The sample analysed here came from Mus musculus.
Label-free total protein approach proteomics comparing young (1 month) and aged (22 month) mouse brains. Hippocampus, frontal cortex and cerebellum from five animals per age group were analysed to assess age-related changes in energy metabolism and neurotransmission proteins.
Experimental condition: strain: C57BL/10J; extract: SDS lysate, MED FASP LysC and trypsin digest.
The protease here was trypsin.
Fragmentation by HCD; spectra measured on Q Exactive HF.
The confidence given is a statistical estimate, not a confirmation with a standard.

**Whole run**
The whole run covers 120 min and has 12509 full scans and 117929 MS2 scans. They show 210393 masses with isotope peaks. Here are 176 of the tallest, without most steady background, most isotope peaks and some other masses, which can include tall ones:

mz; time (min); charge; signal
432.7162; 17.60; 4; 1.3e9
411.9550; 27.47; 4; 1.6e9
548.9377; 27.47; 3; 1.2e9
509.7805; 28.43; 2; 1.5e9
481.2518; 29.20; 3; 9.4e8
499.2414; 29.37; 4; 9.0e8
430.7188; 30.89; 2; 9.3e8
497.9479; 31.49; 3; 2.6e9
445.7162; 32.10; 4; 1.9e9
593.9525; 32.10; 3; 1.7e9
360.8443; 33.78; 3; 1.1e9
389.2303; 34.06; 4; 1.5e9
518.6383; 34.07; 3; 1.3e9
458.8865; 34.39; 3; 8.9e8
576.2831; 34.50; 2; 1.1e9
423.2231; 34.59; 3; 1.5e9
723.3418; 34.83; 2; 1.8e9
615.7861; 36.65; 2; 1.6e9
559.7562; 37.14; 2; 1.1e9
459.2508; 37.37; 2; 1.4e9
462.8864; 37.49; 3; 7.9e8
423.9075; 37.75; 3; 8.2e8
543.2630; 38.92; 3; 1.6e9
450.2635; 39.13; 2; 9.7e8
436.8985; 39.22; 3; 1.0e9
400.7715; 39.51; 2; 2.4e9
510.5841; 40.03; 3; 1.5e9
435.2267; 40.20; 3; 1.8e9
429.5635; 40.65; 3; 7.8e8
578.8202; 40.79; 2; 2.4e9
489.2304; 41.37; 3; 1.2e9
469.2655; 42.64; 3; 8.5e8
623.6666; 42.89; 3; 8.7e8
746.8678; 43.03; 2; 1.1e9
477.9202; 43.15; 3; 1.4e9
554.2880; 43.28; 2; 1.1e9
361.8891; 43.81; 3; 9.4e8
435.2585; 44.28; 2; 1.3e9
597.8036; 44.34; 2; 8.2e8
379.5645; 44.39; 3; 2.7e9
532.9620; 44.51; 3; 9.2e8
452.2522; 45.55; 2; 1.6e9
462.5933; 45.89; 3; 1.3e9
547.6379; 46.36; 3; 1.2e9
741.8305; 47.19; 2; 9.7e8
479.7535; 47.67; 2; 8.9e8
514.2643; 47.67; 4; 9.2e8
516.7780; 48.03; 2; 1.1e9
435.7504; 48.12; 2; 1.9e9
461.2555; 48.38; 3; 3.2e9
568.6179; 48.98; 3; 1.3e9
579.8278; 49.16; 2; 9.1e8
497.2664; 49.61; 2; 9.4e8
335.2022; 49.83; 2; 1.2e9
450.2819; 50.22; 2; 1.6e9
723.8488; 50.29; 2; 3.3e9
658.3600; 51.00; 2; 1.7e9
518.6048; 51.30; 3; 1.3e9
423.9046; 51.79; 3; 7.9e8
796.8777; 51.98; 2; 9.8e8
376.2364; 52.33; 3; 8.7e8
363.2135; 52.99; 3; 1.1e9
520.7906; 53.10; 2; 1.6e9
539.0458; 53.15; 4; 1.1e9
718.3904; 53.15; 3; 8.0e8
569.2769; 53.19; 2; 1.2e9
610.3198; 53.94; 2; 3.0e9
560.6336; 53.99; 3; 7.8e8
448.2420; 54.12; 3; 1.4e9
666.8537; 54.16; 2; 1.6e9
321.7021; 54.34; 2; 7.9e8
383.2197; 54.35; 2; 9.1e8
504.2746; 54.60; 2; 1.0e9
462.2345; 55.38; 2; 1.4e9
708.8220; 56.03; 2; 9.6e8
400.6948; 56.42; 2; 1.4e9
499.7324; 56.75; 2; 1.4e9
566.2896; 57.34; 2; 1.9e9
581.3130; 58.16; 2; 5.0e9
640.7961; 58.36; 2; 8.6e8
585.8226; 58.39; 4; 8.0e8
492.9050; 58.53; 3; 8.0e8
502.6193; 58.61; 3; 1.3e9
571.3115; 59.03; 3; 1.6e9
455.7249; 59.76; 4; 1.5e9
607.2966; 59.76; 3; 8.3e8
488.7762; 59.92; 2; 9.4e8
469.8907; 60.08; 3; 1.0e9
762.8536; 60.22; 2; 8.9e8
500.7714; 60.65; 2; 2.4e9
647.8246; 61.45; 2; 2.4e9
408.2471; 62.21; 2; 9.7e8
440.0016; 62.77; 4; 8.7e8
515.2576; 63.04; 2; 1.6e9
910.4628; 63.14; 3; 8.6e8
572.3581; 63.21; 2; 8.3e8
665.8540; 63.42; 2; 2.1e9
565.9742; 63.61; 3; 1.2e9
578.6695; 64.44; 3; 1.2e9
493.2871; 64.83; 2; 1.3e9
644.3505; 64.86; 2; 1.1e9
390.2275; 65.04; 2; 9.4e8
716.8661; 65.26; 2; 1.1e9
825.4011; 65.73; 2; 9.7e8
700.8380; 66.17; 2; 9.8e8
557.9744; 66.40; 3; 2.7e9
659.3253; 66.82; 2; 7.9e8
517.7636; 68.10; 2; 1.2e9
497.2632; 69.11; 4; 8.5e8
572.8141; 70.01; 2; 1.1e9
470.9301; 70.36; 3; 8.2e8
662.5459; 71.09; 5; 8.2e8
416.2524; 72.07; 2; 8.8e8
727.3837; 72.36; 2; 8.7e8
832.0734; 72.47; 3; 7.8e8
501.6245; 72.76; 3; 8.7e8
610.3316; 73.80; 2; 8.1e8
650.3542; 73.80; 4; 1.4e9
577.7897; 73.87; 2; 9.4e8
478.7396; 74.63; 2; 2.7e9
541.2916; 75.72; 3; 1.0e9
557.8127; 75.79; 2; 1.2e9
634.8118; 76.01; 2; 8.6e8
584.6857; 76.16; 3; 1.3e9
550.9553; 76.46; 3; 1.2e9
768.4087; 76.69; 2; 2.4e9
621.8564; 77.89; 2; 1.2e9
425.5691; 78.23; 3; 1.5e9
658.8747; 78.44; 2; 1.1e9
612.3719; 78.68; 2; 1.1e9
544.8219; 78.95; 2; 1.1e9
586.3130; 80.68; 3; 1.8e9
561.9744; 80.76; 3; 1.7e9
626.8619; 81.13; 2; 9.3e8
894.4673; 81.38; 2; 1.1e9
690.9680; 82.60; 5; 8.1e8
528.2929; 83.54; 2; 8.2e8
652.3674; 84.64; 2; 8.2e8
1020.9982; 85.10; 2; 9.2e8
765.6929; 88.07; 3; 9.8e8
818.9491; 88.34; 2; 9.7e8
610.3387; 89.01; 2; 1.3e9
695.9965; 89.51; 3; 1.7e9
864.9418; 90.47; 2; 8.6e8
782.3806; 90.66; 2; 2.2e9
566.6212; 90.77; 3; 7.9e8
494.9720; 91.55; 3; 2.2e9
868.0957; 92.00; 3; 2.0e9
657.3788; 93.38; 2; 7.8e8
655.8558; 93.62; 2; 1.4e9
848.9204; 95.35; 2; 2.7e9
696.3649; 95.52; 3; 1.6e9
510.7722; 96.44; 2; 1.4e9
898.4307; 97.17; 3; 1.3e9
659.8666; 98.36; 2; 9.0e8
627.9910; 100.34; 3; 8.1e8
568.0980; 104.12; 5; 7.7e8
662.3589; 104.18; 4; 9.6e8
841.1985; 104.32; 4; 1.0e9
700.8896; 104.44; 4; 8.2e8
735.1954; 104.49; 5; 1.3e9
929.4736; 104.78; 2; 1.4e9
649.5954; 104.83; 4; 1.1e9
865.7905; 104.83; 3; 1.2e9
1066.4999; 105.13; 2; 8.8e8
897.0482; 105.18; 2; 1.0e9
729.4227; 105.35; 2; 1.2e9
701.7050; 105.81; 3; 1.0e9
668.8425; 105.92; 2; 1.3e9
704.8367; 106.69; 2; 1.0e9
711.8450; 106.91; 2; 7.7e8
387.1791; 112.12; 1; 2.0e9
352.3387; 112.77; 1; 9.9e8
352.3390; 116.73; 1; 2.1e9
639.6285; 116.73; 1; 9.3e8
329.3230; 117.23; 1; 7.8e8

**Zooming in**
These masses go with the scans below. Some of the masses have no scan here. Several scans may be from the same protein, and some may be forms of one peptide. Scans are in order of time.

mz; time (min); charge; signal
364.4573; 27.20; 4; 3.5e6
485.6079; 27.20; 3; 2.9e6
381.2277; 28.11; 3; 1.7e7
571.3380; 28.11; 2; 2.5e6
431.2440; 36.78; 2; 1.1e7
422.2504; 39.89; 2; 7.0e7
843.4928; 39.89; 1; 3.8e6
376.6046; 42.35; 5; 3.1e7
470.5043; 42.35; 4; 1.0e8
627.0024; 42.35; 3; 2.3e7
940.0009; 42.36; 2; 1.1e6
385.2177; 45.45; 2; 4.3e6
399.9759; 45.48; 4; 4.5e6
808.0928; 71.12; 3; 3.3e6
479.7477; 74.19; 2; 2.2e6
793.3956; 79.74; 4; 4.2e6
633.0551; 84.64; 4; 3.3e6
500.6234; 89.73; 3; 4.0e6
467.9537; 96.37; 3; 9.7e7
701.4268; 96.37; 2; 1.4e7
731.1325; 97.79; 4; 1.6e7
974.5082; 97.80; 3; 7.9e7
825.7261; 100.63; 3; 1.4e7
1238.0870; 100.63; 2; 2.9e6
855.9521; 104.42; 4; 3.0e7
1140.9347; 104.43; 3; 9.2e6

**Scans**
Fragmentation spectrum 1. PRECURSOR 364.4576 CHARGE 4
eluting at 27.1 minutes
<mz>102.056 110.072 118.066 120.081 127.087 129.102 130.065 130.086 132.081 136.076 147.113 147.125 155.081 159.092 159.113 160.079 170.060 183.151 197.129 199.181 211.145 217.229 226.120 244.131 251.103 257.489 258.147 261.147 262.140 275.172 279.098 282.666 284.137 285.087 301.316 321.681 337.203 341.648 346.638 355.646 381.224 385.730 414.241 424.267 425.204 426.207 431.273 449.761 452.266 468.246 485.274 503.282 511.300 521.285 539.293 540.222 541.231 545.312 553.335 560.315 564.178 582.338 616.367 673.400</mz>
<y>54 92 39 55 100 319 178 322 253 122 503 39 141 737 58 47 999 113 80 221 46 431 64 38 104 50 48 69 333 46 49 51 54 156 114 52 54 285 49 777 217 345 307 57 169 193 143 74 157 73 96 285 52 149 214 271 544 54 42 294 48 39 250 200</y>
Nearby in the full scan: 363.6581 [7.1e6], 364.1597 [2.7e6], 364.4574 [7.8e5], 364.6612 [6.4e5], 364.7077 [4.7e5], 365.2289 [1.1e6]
Proposed sequence: ELRASAGPLEQRK
Certainty: firm, 98%
Other candidates: none
From: Serine/threonine-protein kinase LMTK3 (Lmtk3, Q5XJV6)
Peaks accounted for:
- 147.113: y1
- 431.273: y3
- 560.315: y4
- 673.400: y5
- 337.203: y5++
- 385.730: y6++
- 257.489: y6+++
- 414.241: y7++
- 449.761: y8++
- 129.102: y1-H2O
- 130.086: y1-NH3
- 381.224: b3-H2O
- 452.266: b4-H2O
- 539.293: b5-H2O
- 102.056: a1
- 226.120: int. AGP
- 468.246: int. PLEQ

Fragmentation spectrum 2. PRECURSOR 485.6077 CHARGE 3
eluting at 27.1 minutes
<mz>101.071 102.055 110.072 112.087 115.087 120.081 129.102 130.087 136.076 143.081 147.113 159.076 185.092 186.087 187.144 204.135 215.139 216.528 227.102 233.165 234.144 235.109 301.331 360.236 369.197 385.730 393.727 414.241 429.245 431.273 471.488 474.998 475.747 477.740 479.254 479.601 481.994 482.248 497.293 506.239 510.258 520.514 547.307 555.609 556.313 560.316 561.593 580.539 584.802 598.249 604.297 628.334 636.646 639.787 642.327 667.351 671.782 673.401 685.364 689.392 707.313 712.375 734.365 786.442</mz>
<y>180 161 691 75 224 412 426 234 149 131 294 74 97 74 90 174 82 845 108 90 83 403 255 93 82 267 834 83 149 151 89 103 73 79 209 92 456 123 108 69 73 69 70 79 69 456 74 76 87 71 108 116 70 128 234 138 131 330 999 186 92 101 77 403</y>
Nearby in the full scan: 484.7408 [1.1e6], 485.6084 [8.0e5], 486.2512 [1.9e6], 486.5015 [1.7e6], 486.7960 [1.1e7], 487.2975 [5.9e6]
The same neutral mass as scan 1, at another charge and at about the same time. Recurring here: scan 1's y1, y3, y4, y5, y6++ and y7++.
Proposed sequence: ELRASAGPLEQRK
Certainty: firm, 99%
Other candidates: none
From: Serine/threonine-protein kinase LMTK3 (Lmtk3, Q5XJV6)
Peaks accounted for:
- 147.113: y1
- 431.273: y3
- 560.316: y4
- 673.401: y5
- 385.730: y6++
- 414.241: y7++
- 685.364: b7
- 129.102: y1-H2O
- 130.087: y1-NH3
- 667.351: b7-H2O
- 102.055: a1
- 215.139: a2
- 479.601: prec-H2O+++
- 101.071: Q immonium
- 112.087: R-NH3 immonium

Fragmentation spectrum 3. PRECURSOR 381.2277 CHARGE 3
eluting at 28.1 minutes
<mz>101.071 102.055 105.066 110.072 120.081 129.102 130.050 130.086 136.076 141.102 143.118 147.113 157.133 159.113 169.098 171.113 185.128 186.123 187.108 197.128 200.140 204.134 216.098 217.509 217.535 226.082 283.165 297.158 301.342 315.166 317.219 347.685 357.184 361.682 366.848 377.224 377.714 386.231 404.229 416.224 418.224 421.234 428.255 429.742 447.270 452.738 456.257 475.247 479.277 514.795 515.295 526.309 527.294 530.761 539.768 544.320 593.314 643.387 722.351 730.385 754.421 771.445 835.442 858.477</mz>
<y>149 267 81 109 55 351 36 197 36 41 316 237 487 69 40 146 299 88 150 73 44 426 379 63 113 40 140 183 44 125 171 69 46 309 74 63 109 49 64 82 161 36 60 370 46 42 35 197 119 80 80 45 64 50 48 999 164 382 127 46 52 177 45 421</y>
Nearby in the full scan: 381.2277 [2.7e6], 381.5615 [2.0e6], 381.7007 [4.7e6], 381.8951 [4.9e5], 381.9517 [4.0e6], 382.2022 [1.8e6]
Proposed sequence: LAVSQVPRSGK
Certainty: firm, 99%
Other candidates: none
From: Transketolase (Tkt, P40142)
Peaks accounted for:
- 147.113: y1
- 204.134: y2
- 447.270: y4
- 544.320: y5
- 643.387: y6
- 771.445: y7
- 386.231: y7++
- 858.477: y8
- 429.742: y8++
- 479.277: y9++
- 514.795: y10++
- 185.128: b2
- 129.102: y1-H2O
- 130.086: y1-NH3
- 186.123: y2-H2O
- 187.108: y2-NH3
- 526.309: y5-H2O
- 527.294: y5-NH3
- 754.421: y7-NH3
- 377.224: y7-H2O++
- 377.714: y7-NH3++
- 421.234: y8-NH3++
- 157.133: a2
- 143.118: int. AV-CO
- 171.113: int. AV
- 197.128: int. VP
- 216.098: int. SQ
- 297.158: int. VSQ-H2O
- 315.166: int. VSQ
- 101.071: Q immonium
- 515.295: y10++ isotope

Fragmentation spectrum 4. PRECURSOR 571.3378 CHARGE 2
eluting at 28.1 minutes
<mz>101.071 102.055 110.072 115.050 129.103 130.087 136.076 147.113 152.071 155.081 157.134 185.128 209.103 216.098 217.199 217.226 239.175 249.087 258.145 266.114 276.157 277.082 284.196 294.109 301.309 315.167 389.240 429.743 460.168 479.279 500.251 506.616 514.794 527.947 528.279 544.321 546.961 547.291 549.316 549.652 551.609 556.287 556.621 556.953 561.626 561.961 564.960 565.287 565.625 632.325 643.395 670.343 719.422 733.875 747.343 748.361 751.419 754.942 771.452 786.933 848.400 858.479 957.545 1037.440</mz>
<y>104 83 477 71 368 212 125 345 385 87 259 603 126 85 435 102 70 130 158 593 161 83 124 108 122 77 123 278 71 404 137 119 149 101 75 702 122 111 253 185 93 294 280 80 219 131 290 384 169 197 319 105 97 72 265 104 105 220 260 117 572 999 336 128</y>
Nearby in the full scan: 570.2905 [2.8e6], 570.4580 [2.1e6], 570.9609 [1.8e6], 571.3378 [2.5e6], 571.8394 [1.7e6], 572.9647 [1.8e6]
The same neutral mass as scan 3, at another charge and at about the same time. Recurring here: scan 3's y1, y5, y6, y7, y8, y8++, y9++ and y10++.
Proposed sequence: LAVSQVPRSGK
Certainty: firm, 99%
Other candidates: none
From: Transketolase (Tkt, P40142)
Peaks accounted for:
- 147.113: y1
- 544.321: y5
- 643.395: y6
- 771.452: y7
- 858.479: y8
- 429.743: y8++
- 957.545: y9
- 479.279: y9++
- 514.794: y10++
- 185.128: b2
- 284.196: b3
- 129.103: y1-H2O
- 130.087: y1-NH3
- 157.134: a2
- 258.145: int. AVS
- 315.167: int. VSQ
- 101.071: Q immonium

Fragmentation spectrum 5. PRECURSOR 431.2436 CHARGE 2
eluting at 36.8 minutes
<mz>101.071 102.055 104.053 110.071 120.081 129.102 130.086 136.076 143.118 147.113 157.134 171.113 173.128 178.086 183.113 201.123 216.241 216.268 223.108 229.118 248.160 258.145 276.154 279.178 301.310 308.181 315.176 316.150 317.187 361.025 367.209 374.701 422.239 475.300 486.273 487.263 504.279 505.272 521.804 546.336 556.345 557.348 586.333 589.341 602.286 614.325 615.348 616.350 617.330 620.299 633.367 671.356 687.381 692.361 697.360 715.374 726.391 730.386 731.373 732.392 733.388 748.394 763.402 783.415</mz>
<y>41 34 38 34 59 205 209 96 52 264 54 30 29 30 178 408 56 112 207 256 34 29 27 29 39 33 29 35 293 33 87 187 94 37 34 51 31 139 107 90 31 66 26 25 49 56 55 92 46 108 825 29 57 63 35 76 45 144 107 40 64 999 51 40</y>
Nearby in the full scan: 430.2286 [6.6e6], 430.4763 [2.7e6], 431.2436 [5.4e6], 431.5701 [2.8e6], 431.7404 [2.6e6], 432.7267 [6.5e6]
Proposed sequence: LDSARATK
Certainty: firm, 99%
Other candidates: none
From: Transketolase (Tkt, P40142)
Peaks accounted for:
- 147.113: y1
- 248.160: y2
- 475.300: y4
- 546.336: y5
- 633.367: y6
- 317.187: y6++
- 748.394: y7
- 374.701: y7++
- 229.118: b2
- 316.150: b3
- 614.325: b6
- 715.374: b7
- 129.102: y1-H2O
- 130.086: y1-NH3
- 308.181: y6-H2O++
- 730.386: y7-H2O
- 731.373: y7-NH3
- 697.360: b7-H2O
- 201.123: a2
- 586.333: a6
- 687.381: a7
- 422.239: prec-H2O++
- 315.176: int. SAR

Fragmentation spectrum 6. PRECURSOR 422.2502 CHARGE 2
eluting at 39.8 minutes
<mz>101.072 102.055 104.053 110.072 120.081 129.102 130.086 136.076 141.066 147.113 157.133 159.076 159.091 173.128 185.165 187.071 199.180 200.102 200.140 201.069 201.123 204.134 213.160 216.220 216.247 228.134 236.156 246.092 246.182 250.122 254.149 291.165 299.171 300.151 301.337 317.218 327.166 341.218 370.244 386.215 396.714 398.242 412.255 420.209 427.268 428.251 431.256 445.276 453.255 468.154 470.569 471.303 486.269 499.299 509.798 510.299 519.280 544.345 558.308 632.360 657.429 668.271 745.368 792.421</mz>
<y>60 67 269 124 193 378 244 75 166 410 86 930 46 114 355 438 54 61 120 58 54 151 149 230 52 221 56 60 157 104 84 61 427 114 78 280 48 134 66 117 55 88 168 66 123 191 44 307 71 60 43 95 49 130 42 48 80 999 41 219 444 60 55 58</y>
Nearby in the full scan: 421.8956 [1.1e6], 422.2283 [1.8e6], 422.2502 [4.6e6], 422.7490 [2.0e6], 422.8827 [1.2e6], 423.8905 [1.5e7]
Proposed sequence: DAIVQAVK
Certainty: firm, 99%
Other candidates: none
From: Transketolase (Tkt, P40142)
Peaks accounted for:
- 147.113: y1
- 246.182: y2
- 317.218: y3
- 445.276: y4
- 544.345: y5
- 657.429: y6
- 187.071: b2
- 129.102: y1-H2O
- 130.086: y1-NH3
- 427.268: y4-H2O
- 428.251: y4-NH3
- 159.076: a2
- 185.165: int. IV-CO
- 200.102: int. QA
- 200.140: int. VQ-CO
- 213.160: int. IV
- 228.134: int. VQ
- 299.171: int. VQA
- 341.218: int. IVQ
- 398.242: int. VQAV
- 412.255: int. AIVQ
- 101.072: Q immonium

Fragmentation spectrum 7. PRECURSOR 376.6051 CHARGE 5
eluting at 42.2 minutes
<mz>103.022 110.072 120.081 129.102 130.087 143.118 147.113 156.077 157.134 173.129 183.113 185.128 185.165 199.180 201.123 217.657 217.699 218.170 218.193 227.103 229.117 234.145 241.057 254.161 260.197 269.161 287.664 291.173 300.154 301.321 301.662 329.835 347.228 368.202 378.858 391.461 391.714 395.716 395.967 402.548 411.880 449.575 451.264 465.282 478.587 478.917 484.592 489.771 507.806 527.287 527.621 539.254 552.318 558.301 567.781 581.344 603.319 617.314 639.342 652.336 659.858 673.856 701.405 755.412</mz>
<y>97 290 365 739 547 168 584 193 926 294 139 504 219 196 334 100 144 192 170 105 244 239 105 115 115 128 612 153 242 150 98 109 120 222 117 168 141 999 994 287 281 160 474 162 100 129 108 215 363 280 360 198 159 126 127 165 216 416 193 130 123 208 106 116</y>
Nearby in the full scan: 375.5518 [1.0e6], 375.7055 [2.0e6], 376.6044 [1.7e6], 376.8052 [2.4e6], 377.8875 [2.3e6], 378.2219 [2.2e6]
Proposed sequence: ALDPRNPHNDRFVLSK
Certainty: firm, 99%
Other candidates: none
From: Transketolase (Tkt, P40142)
Peaks accounted for:
- 147.113: y1
- 234.145: y2
- 347.228: y3
- 489.771: y8++
- 558.301: y9++
- 527.287: y13+++
- 603.319: y15+++
- 185.128: b2
- 300.154: b3
- 129.102: y1-H2O
- 130.087: y1-NH3
- 157.134: a2
- 368.202: int. PRN
- 110.072: H immonium
- 120.081: F immonium
- 527.621: y13+++ isotope

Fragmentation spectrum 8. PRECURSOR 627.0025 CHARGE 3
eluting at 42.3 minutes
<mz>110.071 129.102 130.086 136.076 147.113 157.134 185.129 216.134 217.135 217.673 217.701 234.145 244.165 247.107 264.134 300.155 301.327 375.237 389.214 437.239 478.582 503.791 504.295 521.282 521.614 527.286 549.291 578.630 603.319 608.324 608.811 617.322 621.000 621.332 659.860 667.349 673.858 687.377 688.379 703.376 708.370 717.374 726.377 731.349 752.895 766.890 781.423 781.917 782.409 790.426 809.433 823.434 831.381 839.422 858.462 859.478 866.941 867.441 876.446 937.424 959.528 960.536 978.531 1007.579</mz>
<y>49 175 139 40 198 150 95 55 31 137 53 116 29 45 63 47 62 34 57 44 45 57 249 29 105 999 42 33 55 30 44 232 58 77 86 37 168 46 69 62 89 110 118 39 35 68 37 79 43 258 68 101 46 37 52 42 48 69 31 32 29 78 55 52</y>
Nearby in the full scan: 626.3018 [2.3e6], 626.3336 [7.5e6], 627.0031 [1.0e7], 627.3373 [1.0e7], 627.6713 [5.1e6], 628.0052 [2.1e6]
Same neutral mass as scan 7, in a different charge state and at about the same time. Recurring here: that scan's b2, b3, y1, y2, y13+++ and y15+++.
Proposed sequence: ALDPRNPHNDRFVLSK
Certainty: firm, 99%
Other candidates: none
From: Transketolase (Tkt, P40142)
Peaks accounted for:
- 147.113: y1
- 234.145: y2
- 375.237: y6++
- 978.531: y8
- 790.426: y13++
- 527.286: y13+++
- 603.319: y15+++
- 185.129: b2
- 300.155: b3
- 667.349: b6
- 766.890: b13++
- 823.434: b14++
- 866.941: b15++
- 129.102: y1-H2O
- 130.086: y1-NH3
- 216.134: y2-H2O
- 549.291: y9-H2O++
- 781.423: y13-H2O++
- 781.917: y13-NH3++
- 839.422: y14-NH3++
- 157.134: a2
- 621.000: prec-H2O+++
- 621.332: prec-NH3+++
- 110.071: H immonium
- 867.441: b15++ isotope

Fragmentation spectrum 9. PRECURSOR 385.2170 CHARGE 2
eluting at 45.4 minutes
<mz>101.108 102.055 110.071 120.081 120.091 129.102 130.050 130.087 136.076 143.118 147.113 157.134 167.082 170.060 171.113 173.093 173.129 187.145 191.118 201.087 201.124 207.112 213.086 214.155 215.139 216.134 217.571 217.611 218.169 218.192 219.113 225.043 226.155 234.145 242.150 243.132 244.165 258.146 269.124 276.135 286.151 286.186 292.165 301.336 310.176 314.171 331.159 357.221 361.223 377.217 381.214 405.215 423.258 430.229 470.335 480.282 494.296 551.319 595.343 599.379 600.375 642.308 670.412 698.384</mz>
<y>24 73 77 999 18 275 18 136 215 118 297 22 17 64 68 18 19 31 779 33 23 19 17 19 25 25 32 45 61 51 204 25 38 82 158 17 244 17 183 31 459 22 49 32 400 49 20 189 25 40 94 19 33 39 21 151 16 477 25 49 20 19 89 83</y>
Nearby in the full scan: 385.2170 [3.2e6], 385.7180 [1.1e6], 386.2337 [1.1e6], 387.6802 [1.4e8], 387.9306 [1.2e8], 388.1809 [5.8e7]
Proposed sequence: AFAGIYK
Certainty: firm, 99%
Other candidates: none
From: Transketolase (Tkt, P40142)
Peaks accounted for:
- 147.113: y1
- 310.176: y2
- 423.258: y3
- 480.282: y4
- 551.319: y5
- 698.384: y6
- 219.113: b2
- 129.102: y1-H2O
- 130.087: y1-NH3
- 292.165: y2-H2O
- 191.118: a2
- 143.118: int. GI-CO
- 171.113: int. GI
- 242.150: int. AGI
- 276.135: int. FAG
- 405.215: int. AGIY
- 101.108: K immonium
- 120.081: F immonium
- 136.076: Y immonium

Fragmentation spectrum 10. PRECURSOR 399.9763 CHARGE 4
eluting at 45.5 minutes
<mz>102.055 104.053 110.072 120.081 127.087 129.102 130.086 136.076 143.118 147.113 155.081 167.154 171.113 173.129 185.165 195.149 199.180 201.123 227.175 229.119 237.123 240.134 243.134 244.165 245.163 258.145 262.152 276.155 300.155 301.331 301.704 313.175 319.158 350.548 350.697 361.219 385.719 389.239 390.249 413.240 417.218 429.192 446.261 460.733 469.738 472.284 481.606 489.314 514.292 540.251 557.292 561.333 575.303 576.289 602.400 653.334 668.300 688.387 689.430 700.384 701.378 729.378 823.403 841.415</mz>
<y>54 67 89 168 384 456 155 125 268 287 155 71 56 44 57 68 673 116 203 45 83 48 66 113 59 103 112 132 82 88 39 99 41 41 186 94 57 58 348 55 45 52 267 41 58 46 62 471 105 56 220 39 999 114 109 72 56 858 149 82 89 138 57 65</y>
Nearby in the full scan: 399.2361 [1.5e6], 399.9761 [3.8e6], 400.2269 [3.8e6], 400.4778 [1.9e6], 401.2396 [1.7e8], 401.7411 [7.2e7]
Proposed sequence: GPGPNRDLTSLVSRK
Certainty: good, 90%
Other candidates: none
From: Serine/threonine-protein kinase LMTK3 (Lmtk3, Q5XJV6)
Peaks accounted for:
- 147.113: y1
- 390.249: y3
- 489.314: y4
- 245.163: y4++
- 602.400: y5
- 301.704: y5++
- 689.430: y6
- 481.606: y13+++
- 385.719: y14++++
- 155.081: b2
- 129.102: y1-H2O
- 130.086: y1-NH3
- 472.284: y4-NH3
- 127.087: a2

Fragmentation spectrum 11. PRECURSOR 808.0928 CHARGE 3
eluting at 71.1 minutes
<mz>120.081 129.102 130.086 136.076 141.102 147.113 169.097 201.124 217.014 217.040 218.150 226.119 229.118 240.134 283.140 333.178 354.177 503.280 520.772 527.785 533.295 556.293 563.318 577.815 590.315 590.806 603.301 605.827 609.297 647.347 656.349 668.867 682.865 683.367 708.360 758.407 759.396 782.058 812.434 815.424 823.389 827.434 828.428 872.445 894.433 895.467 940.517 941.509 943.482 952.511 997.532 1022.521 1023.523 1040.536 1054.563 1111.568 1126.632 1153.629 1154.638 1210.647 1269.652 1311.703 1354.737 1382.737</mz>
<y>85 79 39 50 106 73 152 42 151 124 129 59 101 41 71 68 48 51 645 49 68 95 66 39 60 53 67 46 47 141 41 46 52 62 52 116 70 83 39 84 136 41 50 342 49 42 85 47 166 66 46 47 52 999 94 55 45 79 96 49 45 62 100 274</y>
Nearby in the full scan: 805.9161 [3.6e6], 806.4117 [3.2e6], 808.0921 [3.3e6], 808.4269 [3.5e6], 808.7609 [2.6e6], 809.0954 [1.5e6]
Proposed sequence: LDLGSGGRALGGVGTAPAGGPASAVDAK
Certainty: firm, 99%
Other candidates: none
From: Serine/threonine-protein kinase LMTK3 (Lmtk3, Q5XJV6)
Peaks accounted for:
- 147.113: y1
- 218.150: y2
- 333.178: y3
- 503.280: y5
- 590.315: y6
- 758.407: y8
- 815.424: y9
- 872.445: y10
- 943.482: y11
- 1040.536: y12
- 520.772: y12++
- 1111.568: y13
- 556.293: y13++
- 1269.652: y15
- 229.118: b2
- 827.434: b9
- 940.517: b10
- 997.532: b11
- 1054.563: b12
- 527.785: b12++
- 1153.629: b13
- 1210.647: b14
- 605.827: b14++
- 1311.703: b15
- 656.349: b15++
- 1382.737: b16
- 129.102: y1-H2O
- 130.086: y1-NH3
- 1022.521: y12-H2O
- 1023.523: y12-NH3
- 647.347: b15-H2O++
- 682.865: b16-H2O++
- 683.367: b16-NH3++
- 201.124: a2
- 1354.737: a16
- 141.102: int. AP-CO
- 169.097: int. AP
- 226.119: int. PAG
- 240.134: int. APA
- 283.140: int. PAGG
- 1154.638: b13 isotope

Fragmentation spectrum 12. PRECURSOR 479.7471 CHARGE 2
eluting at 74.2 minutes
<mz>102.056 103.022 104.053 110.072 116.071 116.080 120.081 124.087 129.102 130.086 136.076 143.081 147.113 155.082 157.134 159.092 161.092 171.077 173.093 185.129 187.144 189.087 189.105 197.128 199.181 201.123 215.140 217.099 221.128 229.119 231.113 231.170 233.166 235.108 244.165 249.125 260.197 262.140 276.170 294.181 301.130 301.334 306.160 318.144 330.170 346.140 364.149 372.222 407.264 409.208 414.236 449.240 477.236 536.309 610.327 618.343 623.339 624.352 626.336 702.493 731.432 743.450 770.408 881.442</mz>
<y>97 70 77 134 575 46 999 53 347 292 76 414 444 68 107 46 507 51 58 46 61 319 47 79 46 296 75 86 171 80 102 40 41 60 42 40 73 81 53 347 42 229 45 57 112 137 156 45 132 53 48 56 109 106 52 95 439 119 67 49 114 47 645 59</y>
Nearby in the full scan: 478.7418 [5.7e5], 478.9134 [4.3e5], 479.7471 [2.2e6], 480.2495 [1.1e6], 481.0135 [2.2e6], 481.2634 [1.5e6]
Proposed sequence: STFSELFK
Certainty: firm, 99%
Other candidates: none
From: Transketolase (Tkt, P40142)
Peaks accounted for:
- 147.113: y1
- 294.181: y2
- 407.264: y3
- 536.309: y4
- 623.339: y5
- 770.408: y6
- 189.087: b2
- 129.102: y1-H2O
- 130.086: y1-NH3
- 276.170: y2-H2O
- 171.077: b2-H2O
- 318.144: b3-H2O
- 161.092: a2
- 217.099: int. FS-H2O
- 221.128: int. TF-CO
- 231.113: int. TF-H2O
- 235.108: int. FS
- 249.125: int. TF
- 346.140: int. FSE-H2O
- 364.149: int. FSE
- 477.236: int. FSEL
- 102.056: E immonium
- 120.081: F immonium

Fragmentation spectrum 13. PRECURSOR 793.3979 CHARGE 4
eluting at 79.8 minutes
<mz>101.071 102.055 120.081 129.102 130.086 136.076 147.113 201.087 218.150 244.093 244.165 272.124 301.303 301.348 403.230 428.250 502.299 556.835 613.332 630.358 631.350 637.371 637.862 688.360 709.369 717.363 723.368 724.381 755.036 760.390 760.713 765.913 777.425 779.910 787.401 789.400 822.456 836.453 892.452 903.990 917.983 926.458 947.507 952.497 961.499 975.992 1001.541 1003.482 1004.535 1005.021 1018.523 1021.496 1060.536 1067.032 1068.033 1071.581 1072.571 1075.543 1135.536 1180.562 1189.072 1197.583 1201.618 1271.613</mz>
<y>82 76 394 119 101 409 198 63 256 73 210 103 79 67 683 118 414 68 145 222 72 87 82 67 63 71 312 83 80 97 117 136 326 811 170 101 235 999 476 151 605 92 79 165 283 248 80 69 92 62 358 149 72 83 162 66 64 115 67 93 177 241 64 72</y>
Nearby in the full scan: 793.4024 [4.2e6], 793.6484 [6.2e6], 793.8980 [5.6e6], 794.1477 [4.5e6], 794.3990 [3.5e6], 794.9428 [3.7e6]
Proposed sequence: GICFIRTSRPENAIIYSNNEDFQVGQAK
Certainty: firm, 99%
Other candidates: none
From: Transketolase (Tkt, P40142)
Peaks accounted for:
- 147.113: y1
- 218.150: y2
- 403.230: y4
- 502.299: y5
- 630.358: y6
- 777.425: y7
- 892.452: y8
- 1021.496: y9
- 1135.536: y10
- 723.368: b13++
- 779.910: b14++
- 836.453: b15++
- 917.983: b16++
- 961.499: b17++
- 1018.523: b18++
- 1075.543: b19++
- 717.363: b19+++
- 1197.583: b21++
- 129.102: y1-H2O
- 130.086: y1-NH3
- 613.332: y6-NH3
- 1003.482: y9-H2O
- 952.497: b17-H2O++
- 1067.032: b19-NH3++
- 1189.072: b21-NH3++
- 244.093: int. EN
- 101.071: Q immonium
- 102.055: E immonium
- 120.081: F immonium
- 136.076: Y immonium

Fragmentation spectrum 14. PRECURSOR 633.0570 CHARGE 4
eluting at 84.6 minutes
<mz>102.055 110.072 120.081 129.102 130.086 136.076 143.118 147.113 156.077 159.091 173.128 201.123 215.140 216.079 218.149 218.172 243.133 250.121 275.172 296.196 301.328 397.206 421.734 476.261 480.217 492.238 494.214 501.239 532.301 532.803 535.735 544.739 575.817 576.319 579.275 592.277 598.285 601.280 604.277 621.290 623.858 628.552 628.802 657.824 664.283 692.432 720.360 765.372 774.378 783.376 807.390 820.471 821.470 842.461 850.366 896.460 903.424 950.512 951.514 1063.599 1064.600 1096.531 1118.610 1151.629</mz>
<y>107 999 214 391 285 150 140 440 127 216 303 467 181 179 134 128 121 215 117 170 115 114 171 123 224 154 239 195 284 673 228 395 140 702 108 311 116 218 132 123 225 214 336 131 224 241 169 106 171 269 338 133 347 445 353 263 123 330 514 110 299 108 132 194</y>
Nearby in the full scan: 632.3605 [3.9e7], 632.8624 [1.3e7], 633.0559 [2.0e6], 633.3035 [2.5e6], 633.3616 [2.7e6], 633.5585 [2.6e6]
Proposed sequence: RCEAFGWHTIIVDGHSVEELCK
Certainty: firm, 99%
Other candidates: none
From: Transketolase (Tkt, P40142)
Peaks accounted for:
- 147.113: y1
- 250.121: y2
- 621.290: y5
- 720.360: y6
- 807.390: y7
- 501.239: y9++
- 664.283: b6
- 850.366: b7
- 494.214: b8++
- 544.739: b9++
- 601.280: b10++
- 657.824: b11++
- 129.102: y1-H2O
- 130.086: y1-NH3
- 492.238: y9-H2O++
- 535.735: b9-H2O++
- 592.277: b10-H2O++
- 628.552: prec-H2O++++
- 628.802: prec-NH3++++
- 102.055: E immonium
- 110.072: H immonium
- 120.081: F immonium
- 159.091: W immonium

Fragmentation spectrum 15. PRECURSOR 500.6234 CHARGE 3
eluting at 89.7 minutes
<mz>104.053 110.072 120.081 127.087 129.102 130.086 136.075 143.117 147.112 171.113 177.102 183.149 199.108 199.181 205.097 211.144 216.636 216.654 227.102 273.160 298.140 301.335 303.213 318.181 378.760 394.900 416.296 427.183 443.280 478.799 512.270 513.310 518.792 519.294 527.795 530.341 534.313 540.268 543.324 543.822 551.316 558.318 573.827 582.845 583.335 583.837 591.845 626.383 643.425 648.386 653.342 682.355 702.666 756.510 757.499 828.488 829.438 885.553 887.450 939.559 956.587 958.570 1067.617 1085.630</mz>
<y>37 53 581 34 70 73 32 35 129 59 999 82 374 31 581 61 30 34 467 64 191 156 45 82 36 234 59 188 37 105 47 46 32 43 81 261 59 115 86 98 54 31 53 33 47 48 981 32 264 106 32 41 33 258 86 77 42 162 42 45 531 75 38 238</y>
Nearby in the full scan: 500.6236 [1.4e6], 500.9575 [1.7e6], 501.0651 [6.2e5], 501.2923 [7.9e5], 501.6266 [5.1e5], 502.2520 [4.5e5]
Proposed sequence: GFLPEAELLNLRK
Certainty: firm, 99%
Other candidates: none
From: Transketolase (Tkt, P40142)
Peaks accounted for:
- 147.112: y1
- 303.213: y2
- 416.296: y3
- 530.341: y4
- 643.425: y5
- 756.510: y6
- 378.760: y6++
- 885.553: y7
- 443.280: y7++
- 956.587: y8
- 478.799: y8++
- 1085.630: y9
- 543.324: y9++
- 591.845: y10++
- 394.900: y10+++
- 648.386: y11++
- 205.097: b2
- 318.181: b3
- 129.102: y1-H2O
- 130.086: y1-NH3
- 513.310: y4-NH3
- 939.559: y8-NH3
- 1067.617: y9-H2O
- 534.313: y9-H2O++
- 582.845: y10-H2O++
- 583.335: y10-NH3++
- 177.102: a2
- 183.149: int. LP-CO
- 199.108: int. PE-CO
- 211.144: int. LP
- 227.102: int. PE
- 298.140: int. PEA
- 427.183: int. PEAE
- 540.268: int. PEAEL
- 120.081: F immonium
- 543.822: y9++ isotope
- 583.837: y10-NH3++ isotope

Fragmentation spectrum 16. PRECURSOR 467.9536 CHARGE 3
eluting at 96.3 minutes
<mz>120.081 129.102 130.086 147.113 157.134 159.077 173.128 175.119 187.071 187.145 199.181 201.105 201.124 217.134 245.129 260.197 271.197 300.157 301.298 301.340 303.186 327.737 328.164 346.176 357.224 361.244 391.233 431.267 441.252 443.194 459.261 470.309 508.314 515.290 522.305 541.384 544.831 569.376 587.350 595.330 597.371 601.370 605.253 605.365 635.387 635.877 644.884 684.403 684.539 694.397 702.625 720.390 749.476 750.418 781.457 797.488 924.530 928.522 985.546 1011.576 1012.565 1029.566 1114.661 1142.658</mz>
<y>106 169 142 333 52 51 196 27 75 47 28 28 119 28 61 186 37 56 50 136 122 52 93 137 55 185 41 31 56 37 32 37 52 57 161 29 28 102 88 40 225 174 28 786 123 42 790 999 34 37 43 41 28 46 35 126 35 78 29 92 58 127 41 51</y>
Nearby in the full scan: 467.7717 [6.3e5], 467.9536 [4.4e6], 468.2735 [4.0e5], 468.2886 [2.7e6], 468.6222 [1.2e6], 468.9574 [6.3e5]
Proposed sequence: ISIRVLDPFTIK
Certainty: firm, 99%
Other candidates: none
From: Transketolase (Tkt, P40142)
Peaks accounted for:
- 147.113: y1
- 260.197: y2
- 361.244: y3
- 508.314: y4
- 605.365: y5
- 303.186: y5++
- 720.390: y6
- 544.831: y9++
- 601.370: y10++
- 644.884: y11++
- 201.124: b2
- 470.309: b4
- 569.376: b5
- 797.488: b7
- 1142.658: b10
- 129.102: y1-H2O
- 130.086: y1-NH3
- 587.350: y5-H2O
- 635.877: y11-H2O++
- 173.128: a2
- 541.384: a5
- 1114.661: a10
- 217.134: int. PF-CO
- 245.129: int. PF
- 328.164: int. PFT-H2O
- 346.176: int. PFT
- 357.224: int. SIR
- 459.261: int. PFTI
- 120.081: F immonium

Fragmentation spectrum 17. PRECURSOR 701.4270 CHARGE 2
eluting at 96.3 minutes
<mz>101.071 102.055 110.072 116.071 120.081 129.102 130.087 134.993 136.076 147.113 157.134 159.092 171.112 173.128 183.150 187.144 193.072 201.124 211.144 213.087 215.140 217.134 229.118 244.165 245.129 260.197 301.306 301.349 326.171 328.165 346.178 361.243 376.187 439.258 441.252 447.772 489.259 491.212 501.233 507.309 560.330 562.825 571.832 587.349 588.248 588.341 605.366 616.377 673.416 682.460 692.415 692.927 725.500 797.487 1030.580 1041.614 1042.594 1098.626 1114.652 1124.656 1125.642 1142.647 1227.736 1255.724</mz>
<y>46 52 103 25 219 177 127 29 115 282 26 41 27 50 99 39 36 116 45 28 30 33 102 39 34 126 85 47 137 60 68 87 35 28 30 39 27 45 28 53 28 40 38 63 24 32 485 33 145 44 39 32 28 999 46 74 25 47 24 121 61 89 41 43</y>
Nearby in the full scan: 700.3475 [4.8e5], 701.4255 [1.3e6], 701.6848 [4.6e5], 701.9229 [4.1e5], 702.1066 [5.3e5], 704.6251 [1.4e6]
Same neutral mass as scan 16, in a different charge state and at about the same time. Recurring here: that scan's b2, b7, b10, y1, y2, y3 and y5.
Proposed sequence: ISIRVLDPFTIK
Certainty: firm, 99%
Other candidates: none
From: Transketolase (Tkt, P40142)
Peaks accounted for:
- 147.113: y1
- 260.197: y2
- 361.243: y3
- 605.366: y5
- 201.124: b2
- 682.460: b6
- 797.487: b7
- 447.772: b8++
- 1041.614: b9
- 1142.647: b10
- 571.832: b10++
- 1255.724: b11
- 129.102: y1-H2O
- 130.087: y1-NH3
- 587.349: y5-H2O
- 588.341: y5-NH3
- 439.258: b8-NH3++
- 1124.656: b10-H2O
- 1125.642: b10-NH3
- 562.825: b10-H2O++
- 173.128: a2
- 692.415: prec-H2O++
- 187.144: int. TI-CO
- 213.087: int. DP
- 215.140: int. TI
- 217.134: int. PF-CO
- 229.118: int. LD
- 245.129: int. PF
- 326.171: int. LDP
- 328.165: int. PFT-H2O
- 346.178: int. PFT
- 120.081: F immonium

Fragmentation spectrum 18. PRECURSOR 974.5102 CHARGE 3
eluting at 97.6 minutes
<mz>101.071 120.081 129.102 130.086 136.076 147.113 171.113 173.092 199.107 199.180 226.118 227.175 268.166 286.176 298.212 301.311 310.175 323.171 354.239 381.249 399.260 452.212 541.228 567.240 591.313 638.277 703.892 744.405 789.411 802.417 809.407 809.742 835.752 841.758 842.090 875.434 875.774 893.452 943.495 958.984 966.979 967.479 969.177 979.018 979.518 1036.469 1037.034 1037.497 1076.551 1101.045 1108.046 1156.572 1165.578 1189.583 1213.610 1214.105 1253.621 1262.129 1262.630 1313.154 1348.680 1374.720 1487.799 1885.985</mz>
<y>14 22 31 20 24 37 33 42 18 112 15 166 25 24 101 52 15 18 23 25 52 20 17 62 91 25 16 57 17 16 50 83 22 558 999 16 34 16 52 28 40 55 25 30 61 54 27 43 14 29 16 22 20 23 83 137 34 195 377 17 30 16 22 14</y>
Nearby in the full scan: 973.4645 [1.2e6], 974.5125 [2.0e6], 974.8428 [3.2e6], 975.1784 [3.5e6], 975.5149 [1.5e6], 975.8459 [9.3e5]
Proposed sequence: ILATPPQEDAPSVDIANIRMPTPPSYK
Certainty: firm, 99%
Other candidates: none
From: Transketolase (Tkt, P40142)
Peaks accounted for:
- 147.113: y1
- 310.175: y2
- 199.107: y3++
- 591.313: y5
- 789.411: y7
- 1076.551: y9
- 1374.720: y12
- 1487.799: y13
- 744.405: y13++
- 1885.985: y17
- 943.495: y17++
- 979.018: y18++
- 1101.045: y20++
- 1213.610: y22++
- 1262.129: y23++
- 875.434: y24+++
- 227.175: b2
- 298.212: b3
- 399.260: b4
- 129.102: y1-H2O
- 130.086: y1-NH3
- 1156.572: y21-NH3++
- 1253.621: y23-NH3++
- 381.249: b4-H2O
- 199.180: a2
- 268.166: int. LAT-H2O
- 286.176: int. LAT
- 323.171: int. PPQ
- 452.212: int. PPQE
- 541.228: int. PQEDA
- 567.240: int. PPQED
- 638.277: int. PPQEDA
- 101.071: Q immonium
- 136.076: Y immonium
- 875.774: y24+++ isotope
- 979.518: y18++ isotope
- 1214.105: y22++ isotope
- 1262.630: y23++ isotope

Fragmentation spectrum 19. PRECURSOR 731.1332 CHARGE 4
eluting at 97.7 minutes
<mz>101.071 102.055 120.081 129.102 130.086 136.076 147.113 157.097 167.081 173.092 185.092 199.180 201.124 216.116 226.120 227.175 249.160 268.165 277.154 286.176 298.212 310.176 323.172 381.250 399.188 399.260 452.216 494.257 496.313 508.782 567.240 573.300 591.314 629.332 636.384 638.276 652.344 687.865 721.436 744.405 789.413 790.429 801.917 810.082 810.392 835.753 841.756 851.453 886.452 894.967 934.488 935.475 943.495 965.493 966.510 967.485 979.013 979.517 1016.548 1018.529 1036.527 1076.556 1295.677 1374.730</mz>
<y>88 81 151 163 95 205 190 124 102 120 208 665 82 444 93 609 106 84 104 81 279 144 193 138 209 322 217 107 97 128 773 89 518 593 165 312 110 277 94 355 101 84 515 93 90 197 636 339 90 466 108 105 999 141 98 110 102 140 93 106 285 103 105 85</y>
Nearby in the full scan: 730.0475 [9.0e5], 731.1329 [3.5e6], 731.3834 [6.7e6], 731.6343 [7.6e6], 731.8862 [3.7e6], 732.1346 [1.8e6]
Same neutral mass as scan 18, in a different charge state and at about the same time. The peaks in common include that scan's y2, y5, y7, y9, y12, y13++, y17++ and y18++.
Proposed sequence: ILATPPQEDAPSVDIANIRMPTPPSYK
Certainty: firm, 99%
Other candidates: none
From: Transketolase (Tkt, P40142)
Peaks accounted for:
- 147.113: y1
- 310.176: y2
- 494.257: y4
- 591.314: y5
- 789.413: y7
- 1076.556: y9
- 652.344: y11++
- 1374.730: y12
- 687.865: y12++
- 744.405: y13++
- 801.917: y14++
- 851.453: y15++
- 894.967: y16++
- 943.495: y17++
- 629.332: y17+++
- 979.013: y18++
- 841.756: y23+++
- 227.175: b2
- 298.212: b3
- 399.260: b4
- 496.313: b5
- 965.493: b9
- 1036.527: b10
- 129.102: y1-H2O
- 130.086: y1-NH3
- 573.300: y5-H2O
- 452.216: y8-NH3++
- 886.452: y16-NH3++
- 934.488: y17-H2O++
- 381.250: b4-H2O
- 1018.529: b10-H2O
- 199.180: a2
- 157.097: int. PS-CO
- 167.081: int. PS-H2O
- 173.092: int. AT
- 185.092: int. PS
- 226.120: int. PQ
- 268.165: int. LAT-H2O
- 286.176: int. LAT
- 323.172: int. PPQ
- 399.188: int. PSVD
- 567.240: int. PPQED
- 638.276: int. PPQEDA
- 101.071: Q immonium
- 102.055: E immonium
- 136.076: Y immonium
- 979.517: y18++ isotope

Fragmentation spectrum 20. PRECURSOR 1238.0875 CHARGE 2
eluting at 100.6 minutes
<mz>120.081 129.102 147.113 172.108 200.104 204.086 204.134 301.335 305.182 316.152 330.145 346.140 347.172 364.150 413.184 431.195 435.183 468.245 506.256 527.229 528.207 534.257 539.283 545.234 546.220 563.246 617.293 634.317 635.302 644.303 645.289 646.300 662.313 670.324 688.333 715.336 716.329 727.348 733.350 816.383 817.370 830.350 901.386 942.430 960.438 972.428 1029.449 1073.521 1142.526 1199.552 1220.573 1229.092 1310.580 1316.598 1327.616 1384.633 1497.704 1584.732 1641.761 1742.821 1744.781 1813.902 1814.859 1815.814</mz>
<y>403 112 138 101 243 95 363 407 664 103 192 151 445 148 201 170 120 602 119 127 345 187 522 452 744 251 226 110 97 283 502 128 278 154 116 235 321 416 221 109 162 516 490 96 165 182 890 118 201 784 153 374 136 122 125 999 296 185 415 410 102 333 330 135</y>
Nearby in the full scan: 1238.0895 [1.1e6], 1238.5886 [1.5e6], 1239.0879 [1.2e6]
Proposed sequence: QAFTDVATGSLGQGLGAACGMAYTGK
Certainty: firm, 99%
Other candidates: none
From: Transketolase (Tkt, P40142)
Peaks accounted for:
- 147.113: y1
- 204.134: y2
- 305.182: y3
- 468.245: y4
- 539.283: y5
- 670.324: y6
- 727.348: y7
- 830.350: y8
- 901.386: y9
- 972.428: y10
- 1029.449: y11
- 1142.526: y12
- 1199.552: y13
- 1327.616: y14
- 1384.633: y15
- 1497.704: y16
- 1584.732: y17
- 1641.761: y18
- 1742.821: y19
- 200.104: b2
- 347.172: b3
- 563.246: b5
- 662.313: b6
- 733.350: b7
- 129.102: y1-H2O
- 1310.580: y14-NH3
- 330.145: b3-NH3
- 431.195: b4-NH3
- 545.234: b5-H2O
- 546.220: b5-NH3
- 644.303: b6-H2O
- 645.289: b6-NH3
- 715.336: b7-H2O
- 716.329: b7-NH3
- 816.383: b8-H2O
- 817.370: b8-NH3
- 960.438: b10-H2O
- 1073.521: b11-H2O
- 1316.598: b14-NH3
- 172.108: a2
- 634.317: a6
- 1229.092: prec-H2O++
- 316.152: int. TDV
- 346.140: int. FTD-H2O
- 364.150: int. FTD
- 120.081: F immonium

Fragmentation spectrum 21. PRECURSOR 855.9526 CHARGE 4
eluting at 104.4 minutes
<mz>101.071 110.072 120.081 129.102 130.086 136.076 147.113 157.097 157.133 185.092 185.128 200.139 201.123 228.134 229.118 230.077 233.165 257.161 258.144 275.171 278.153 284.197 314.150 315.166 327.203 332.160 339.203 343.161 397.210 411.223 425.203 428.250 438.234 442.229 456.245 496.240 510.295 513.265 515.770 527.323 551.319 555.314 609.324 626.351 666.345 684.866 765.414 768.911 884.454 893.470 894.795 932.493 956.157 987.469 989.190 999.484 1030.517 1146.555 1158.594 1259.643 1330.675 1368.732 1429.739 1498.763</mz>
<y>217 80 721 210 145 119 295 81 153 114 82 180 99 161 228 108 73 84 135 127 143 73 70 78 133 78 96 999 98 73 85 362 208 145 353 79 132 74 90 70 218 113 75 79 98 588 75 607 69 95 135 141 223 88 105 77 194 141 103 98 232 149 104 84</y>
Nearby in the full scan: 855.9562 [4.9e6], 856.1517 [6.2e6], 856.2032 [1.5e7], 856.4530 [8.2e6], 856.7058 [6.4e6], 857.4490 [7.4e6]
Proposed sequence: LDNLVAIFDINRLGQSDPAPLQHQVDIYQK
Certainty: firm, 99%
Other candidates: none
From: Transketolase (Tkt, P40142)
Peaks accounted for:
- 147.113: y1
- 275.171: y2
- 438.234: y3
- 551.319: y4
- 666.345: y5
- 765.414: y6
- 893.470: y7
- 515.770: y8++
- 1158.594: y9
- 1368.732: y11
- 684.866: y11++
- 768.911: y13++
- 894.795: y23+++
- 932.493: y24+++
- 956.157: y25+++
- 989.190: y26+++
- 229.118: b2
- 343.161: b3
- 456.245: b4
- 555.314: b5
- 626.351: b6
- 129.102: y1-H2O
- 130.086: y1-NH3
- 257.161: y2-H2O
- 258.144: y2-NH3
- 1259.643: y22-NH3++
- 609.324: b6-NH3
- 201.123: a2
- 315.166: a3
- 428.250: a4
- 157.133: int. AI-CO
- 185.128: int. AI
- 200.139: int. NL-CO
- 228.134: int. NL
- 230.077: int. DN
- 284.197: int. LVA
- 327.203: int. NLV
- 339.203: int. PLQ
- 442.229: int. DNLV
- 101.071: Q immonium
- 110.072: H immonium
- 120.081: F immonium
- 136.076: Y immonium

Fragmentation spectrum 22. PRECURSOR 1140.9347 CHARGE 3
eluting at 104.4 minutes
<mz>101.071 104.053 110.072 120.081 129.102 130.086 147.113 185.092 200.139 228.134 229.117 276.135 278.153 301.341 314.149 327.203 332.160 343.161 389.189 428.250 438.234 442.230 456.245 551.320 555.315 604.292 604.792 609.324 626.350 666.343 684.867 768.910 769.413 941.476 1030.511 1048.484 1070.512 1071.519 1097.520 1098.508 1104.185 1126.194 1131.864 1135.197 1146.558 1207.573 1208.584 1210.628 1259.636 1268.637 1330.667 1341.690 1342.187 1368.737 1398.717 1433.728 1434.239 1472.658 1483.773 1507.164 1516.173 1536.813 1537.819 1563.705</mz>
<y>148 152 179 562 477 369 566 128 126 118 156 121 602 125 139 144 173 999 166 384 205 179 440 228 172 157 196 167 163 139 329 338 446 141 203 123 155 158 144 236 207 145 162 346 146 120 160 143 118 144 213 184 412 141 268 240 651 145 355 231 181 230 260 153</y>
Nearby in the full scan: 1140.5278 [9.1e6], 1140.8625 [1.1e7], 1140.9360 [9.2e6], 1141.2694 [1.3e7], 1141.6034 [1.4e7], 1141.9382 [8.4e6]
The same neutral mass as scan 21, in a different charge state and at about the same time. Recurring here: that scan's b6, y1, y3, y4, y5, y11, y11++ and y13++.
Proposed sequence: LDNLVAIFDINRLGQSDPAPLQHQVDIYQK
Certainty: good, 90%
Other candidates: none
From: Transketolase (Tkt, P40142)
Peaks accounted for:
- 147.113: y1
- 438.234: y3
- 551.320: y4
- 666.343: y5
- 1368.737: y11
- 684.867: y11++
- 1536.813: y13
- 768.910: y13++
- 1210.628: y21++
- 1341.690: y23++
- 1433.728: y25++
- 229.117: b2
- 343.161: b3
- 456.245: b4
- 555.315: b5
- 626.350: b6
- 129.102: y1-H2O
- 130.086: y1-NH3
- 1259.636: y22-NH3++
- 609.324: b6-NH3
- 1537.819: b14-NH3
- 769.413: b14-NH3++
- 1483.773: b27-NH3++
- 428.250: a4
- 200.139: int. NL-CO
- 228.134: int. NL
- 327.203: int. NLV
- 442.230: int. DNLV
- 101.071: Q immonium
- 110.072: H immonium
- 120.081: F immonium
- 1342.187: y23++ isotope
- 1434.239: y25++ isotope

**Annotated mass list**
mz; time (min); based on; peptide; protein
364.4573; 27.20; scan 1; ELRASAGPLEQRK; Lmtk3
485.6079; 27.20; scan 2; ELRASAGPLEQRK; Lmtk3
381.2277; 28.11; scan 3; LAVSQVPRSGK; Tkt
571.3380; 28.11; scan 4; LAVSQVPRSGK; Tkt
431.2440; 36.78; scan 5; LDSARATK; Tkt
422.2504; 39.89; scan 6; DAIVQAVK; Tkt
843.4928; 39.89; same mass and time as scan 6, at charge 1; DAIVQAVK; Tkt
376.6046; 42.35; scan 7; ALDPRNPHNDRFVLSK; Tkt
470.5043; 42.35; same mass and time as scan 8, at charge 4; ALDPRNPHNDRFVLSK; Tkt
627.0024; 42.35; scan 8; ALDPRNPHNDRFVLSK; Tkt
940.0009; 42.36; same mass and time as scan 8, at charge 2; ALDPRNPHNDRFVLSK; Tkt
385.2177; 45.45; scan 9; AFAGIYK; Tkt
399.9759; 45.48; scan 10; GPGPNRDLTSLVSRK; Lmtk3
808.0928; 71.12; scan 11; LDLGSGGRALGGVGTAPAGGPASAVDAK; Lmtk3
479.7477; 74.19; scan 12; STFSELFK; Tkt
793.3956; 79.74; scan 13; GICFIRTSRPENAIIYSNNEDFQVGQAK; Tkt
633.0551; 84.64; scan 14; RCEAFGWHTIIVDGHSVEELCK; Tkt
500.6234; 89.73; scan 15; GFLPEAELLNLRK; Tkt
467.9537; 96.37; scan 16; ISIRVLDPFTIK; Tkt
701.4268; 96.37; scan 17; ISIRVLDPFTIK; Tkt
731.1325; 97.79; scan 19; ILATPPQEDAPSVDIANIRMPTPPSYK; Tkt
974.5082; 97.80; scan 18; ILATPPQEDAPSVDIANIRMPTPPSYK; Tkt
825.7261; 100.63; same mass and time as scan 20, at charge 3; QAFTDVATGSLGQGLGAACGMAYTGK; Tkt
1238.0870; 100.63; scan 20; QAFTDVATGSLGQGLGAACGMAYTGK; Tkt
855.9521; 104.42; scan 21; LDNLVAIFDINRLGQSDPAPLQHQVDIYQK; Tkt
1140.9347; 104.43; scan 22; LDNLVAIFDINRLGQSDPAPLQHQVDIYQK; Tkt

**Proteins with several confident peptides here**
- Scans 1, 2, 10 and 11: 3 peptides of Serine/threonine-protein kinase LMTK3 (Lmtk3, Q5XJV6). These scans cover residues 165-177, 897-911 and 1081-1108 of its 1424 residues.
- Scans 3, 4, 5, 6, 7, 8, 9, 12, 13, 14, 15, 16, 17, 18, 19, 20, 21 and 22: 13 peptides of Transketolase (Tkt, P40142). These scans cover residues 60-75, 90-102, 115-140, 168-226, 284-310, 345-352, 466-493, 527-538, 546-553, 587-597 and 610-617 of its 623 residues.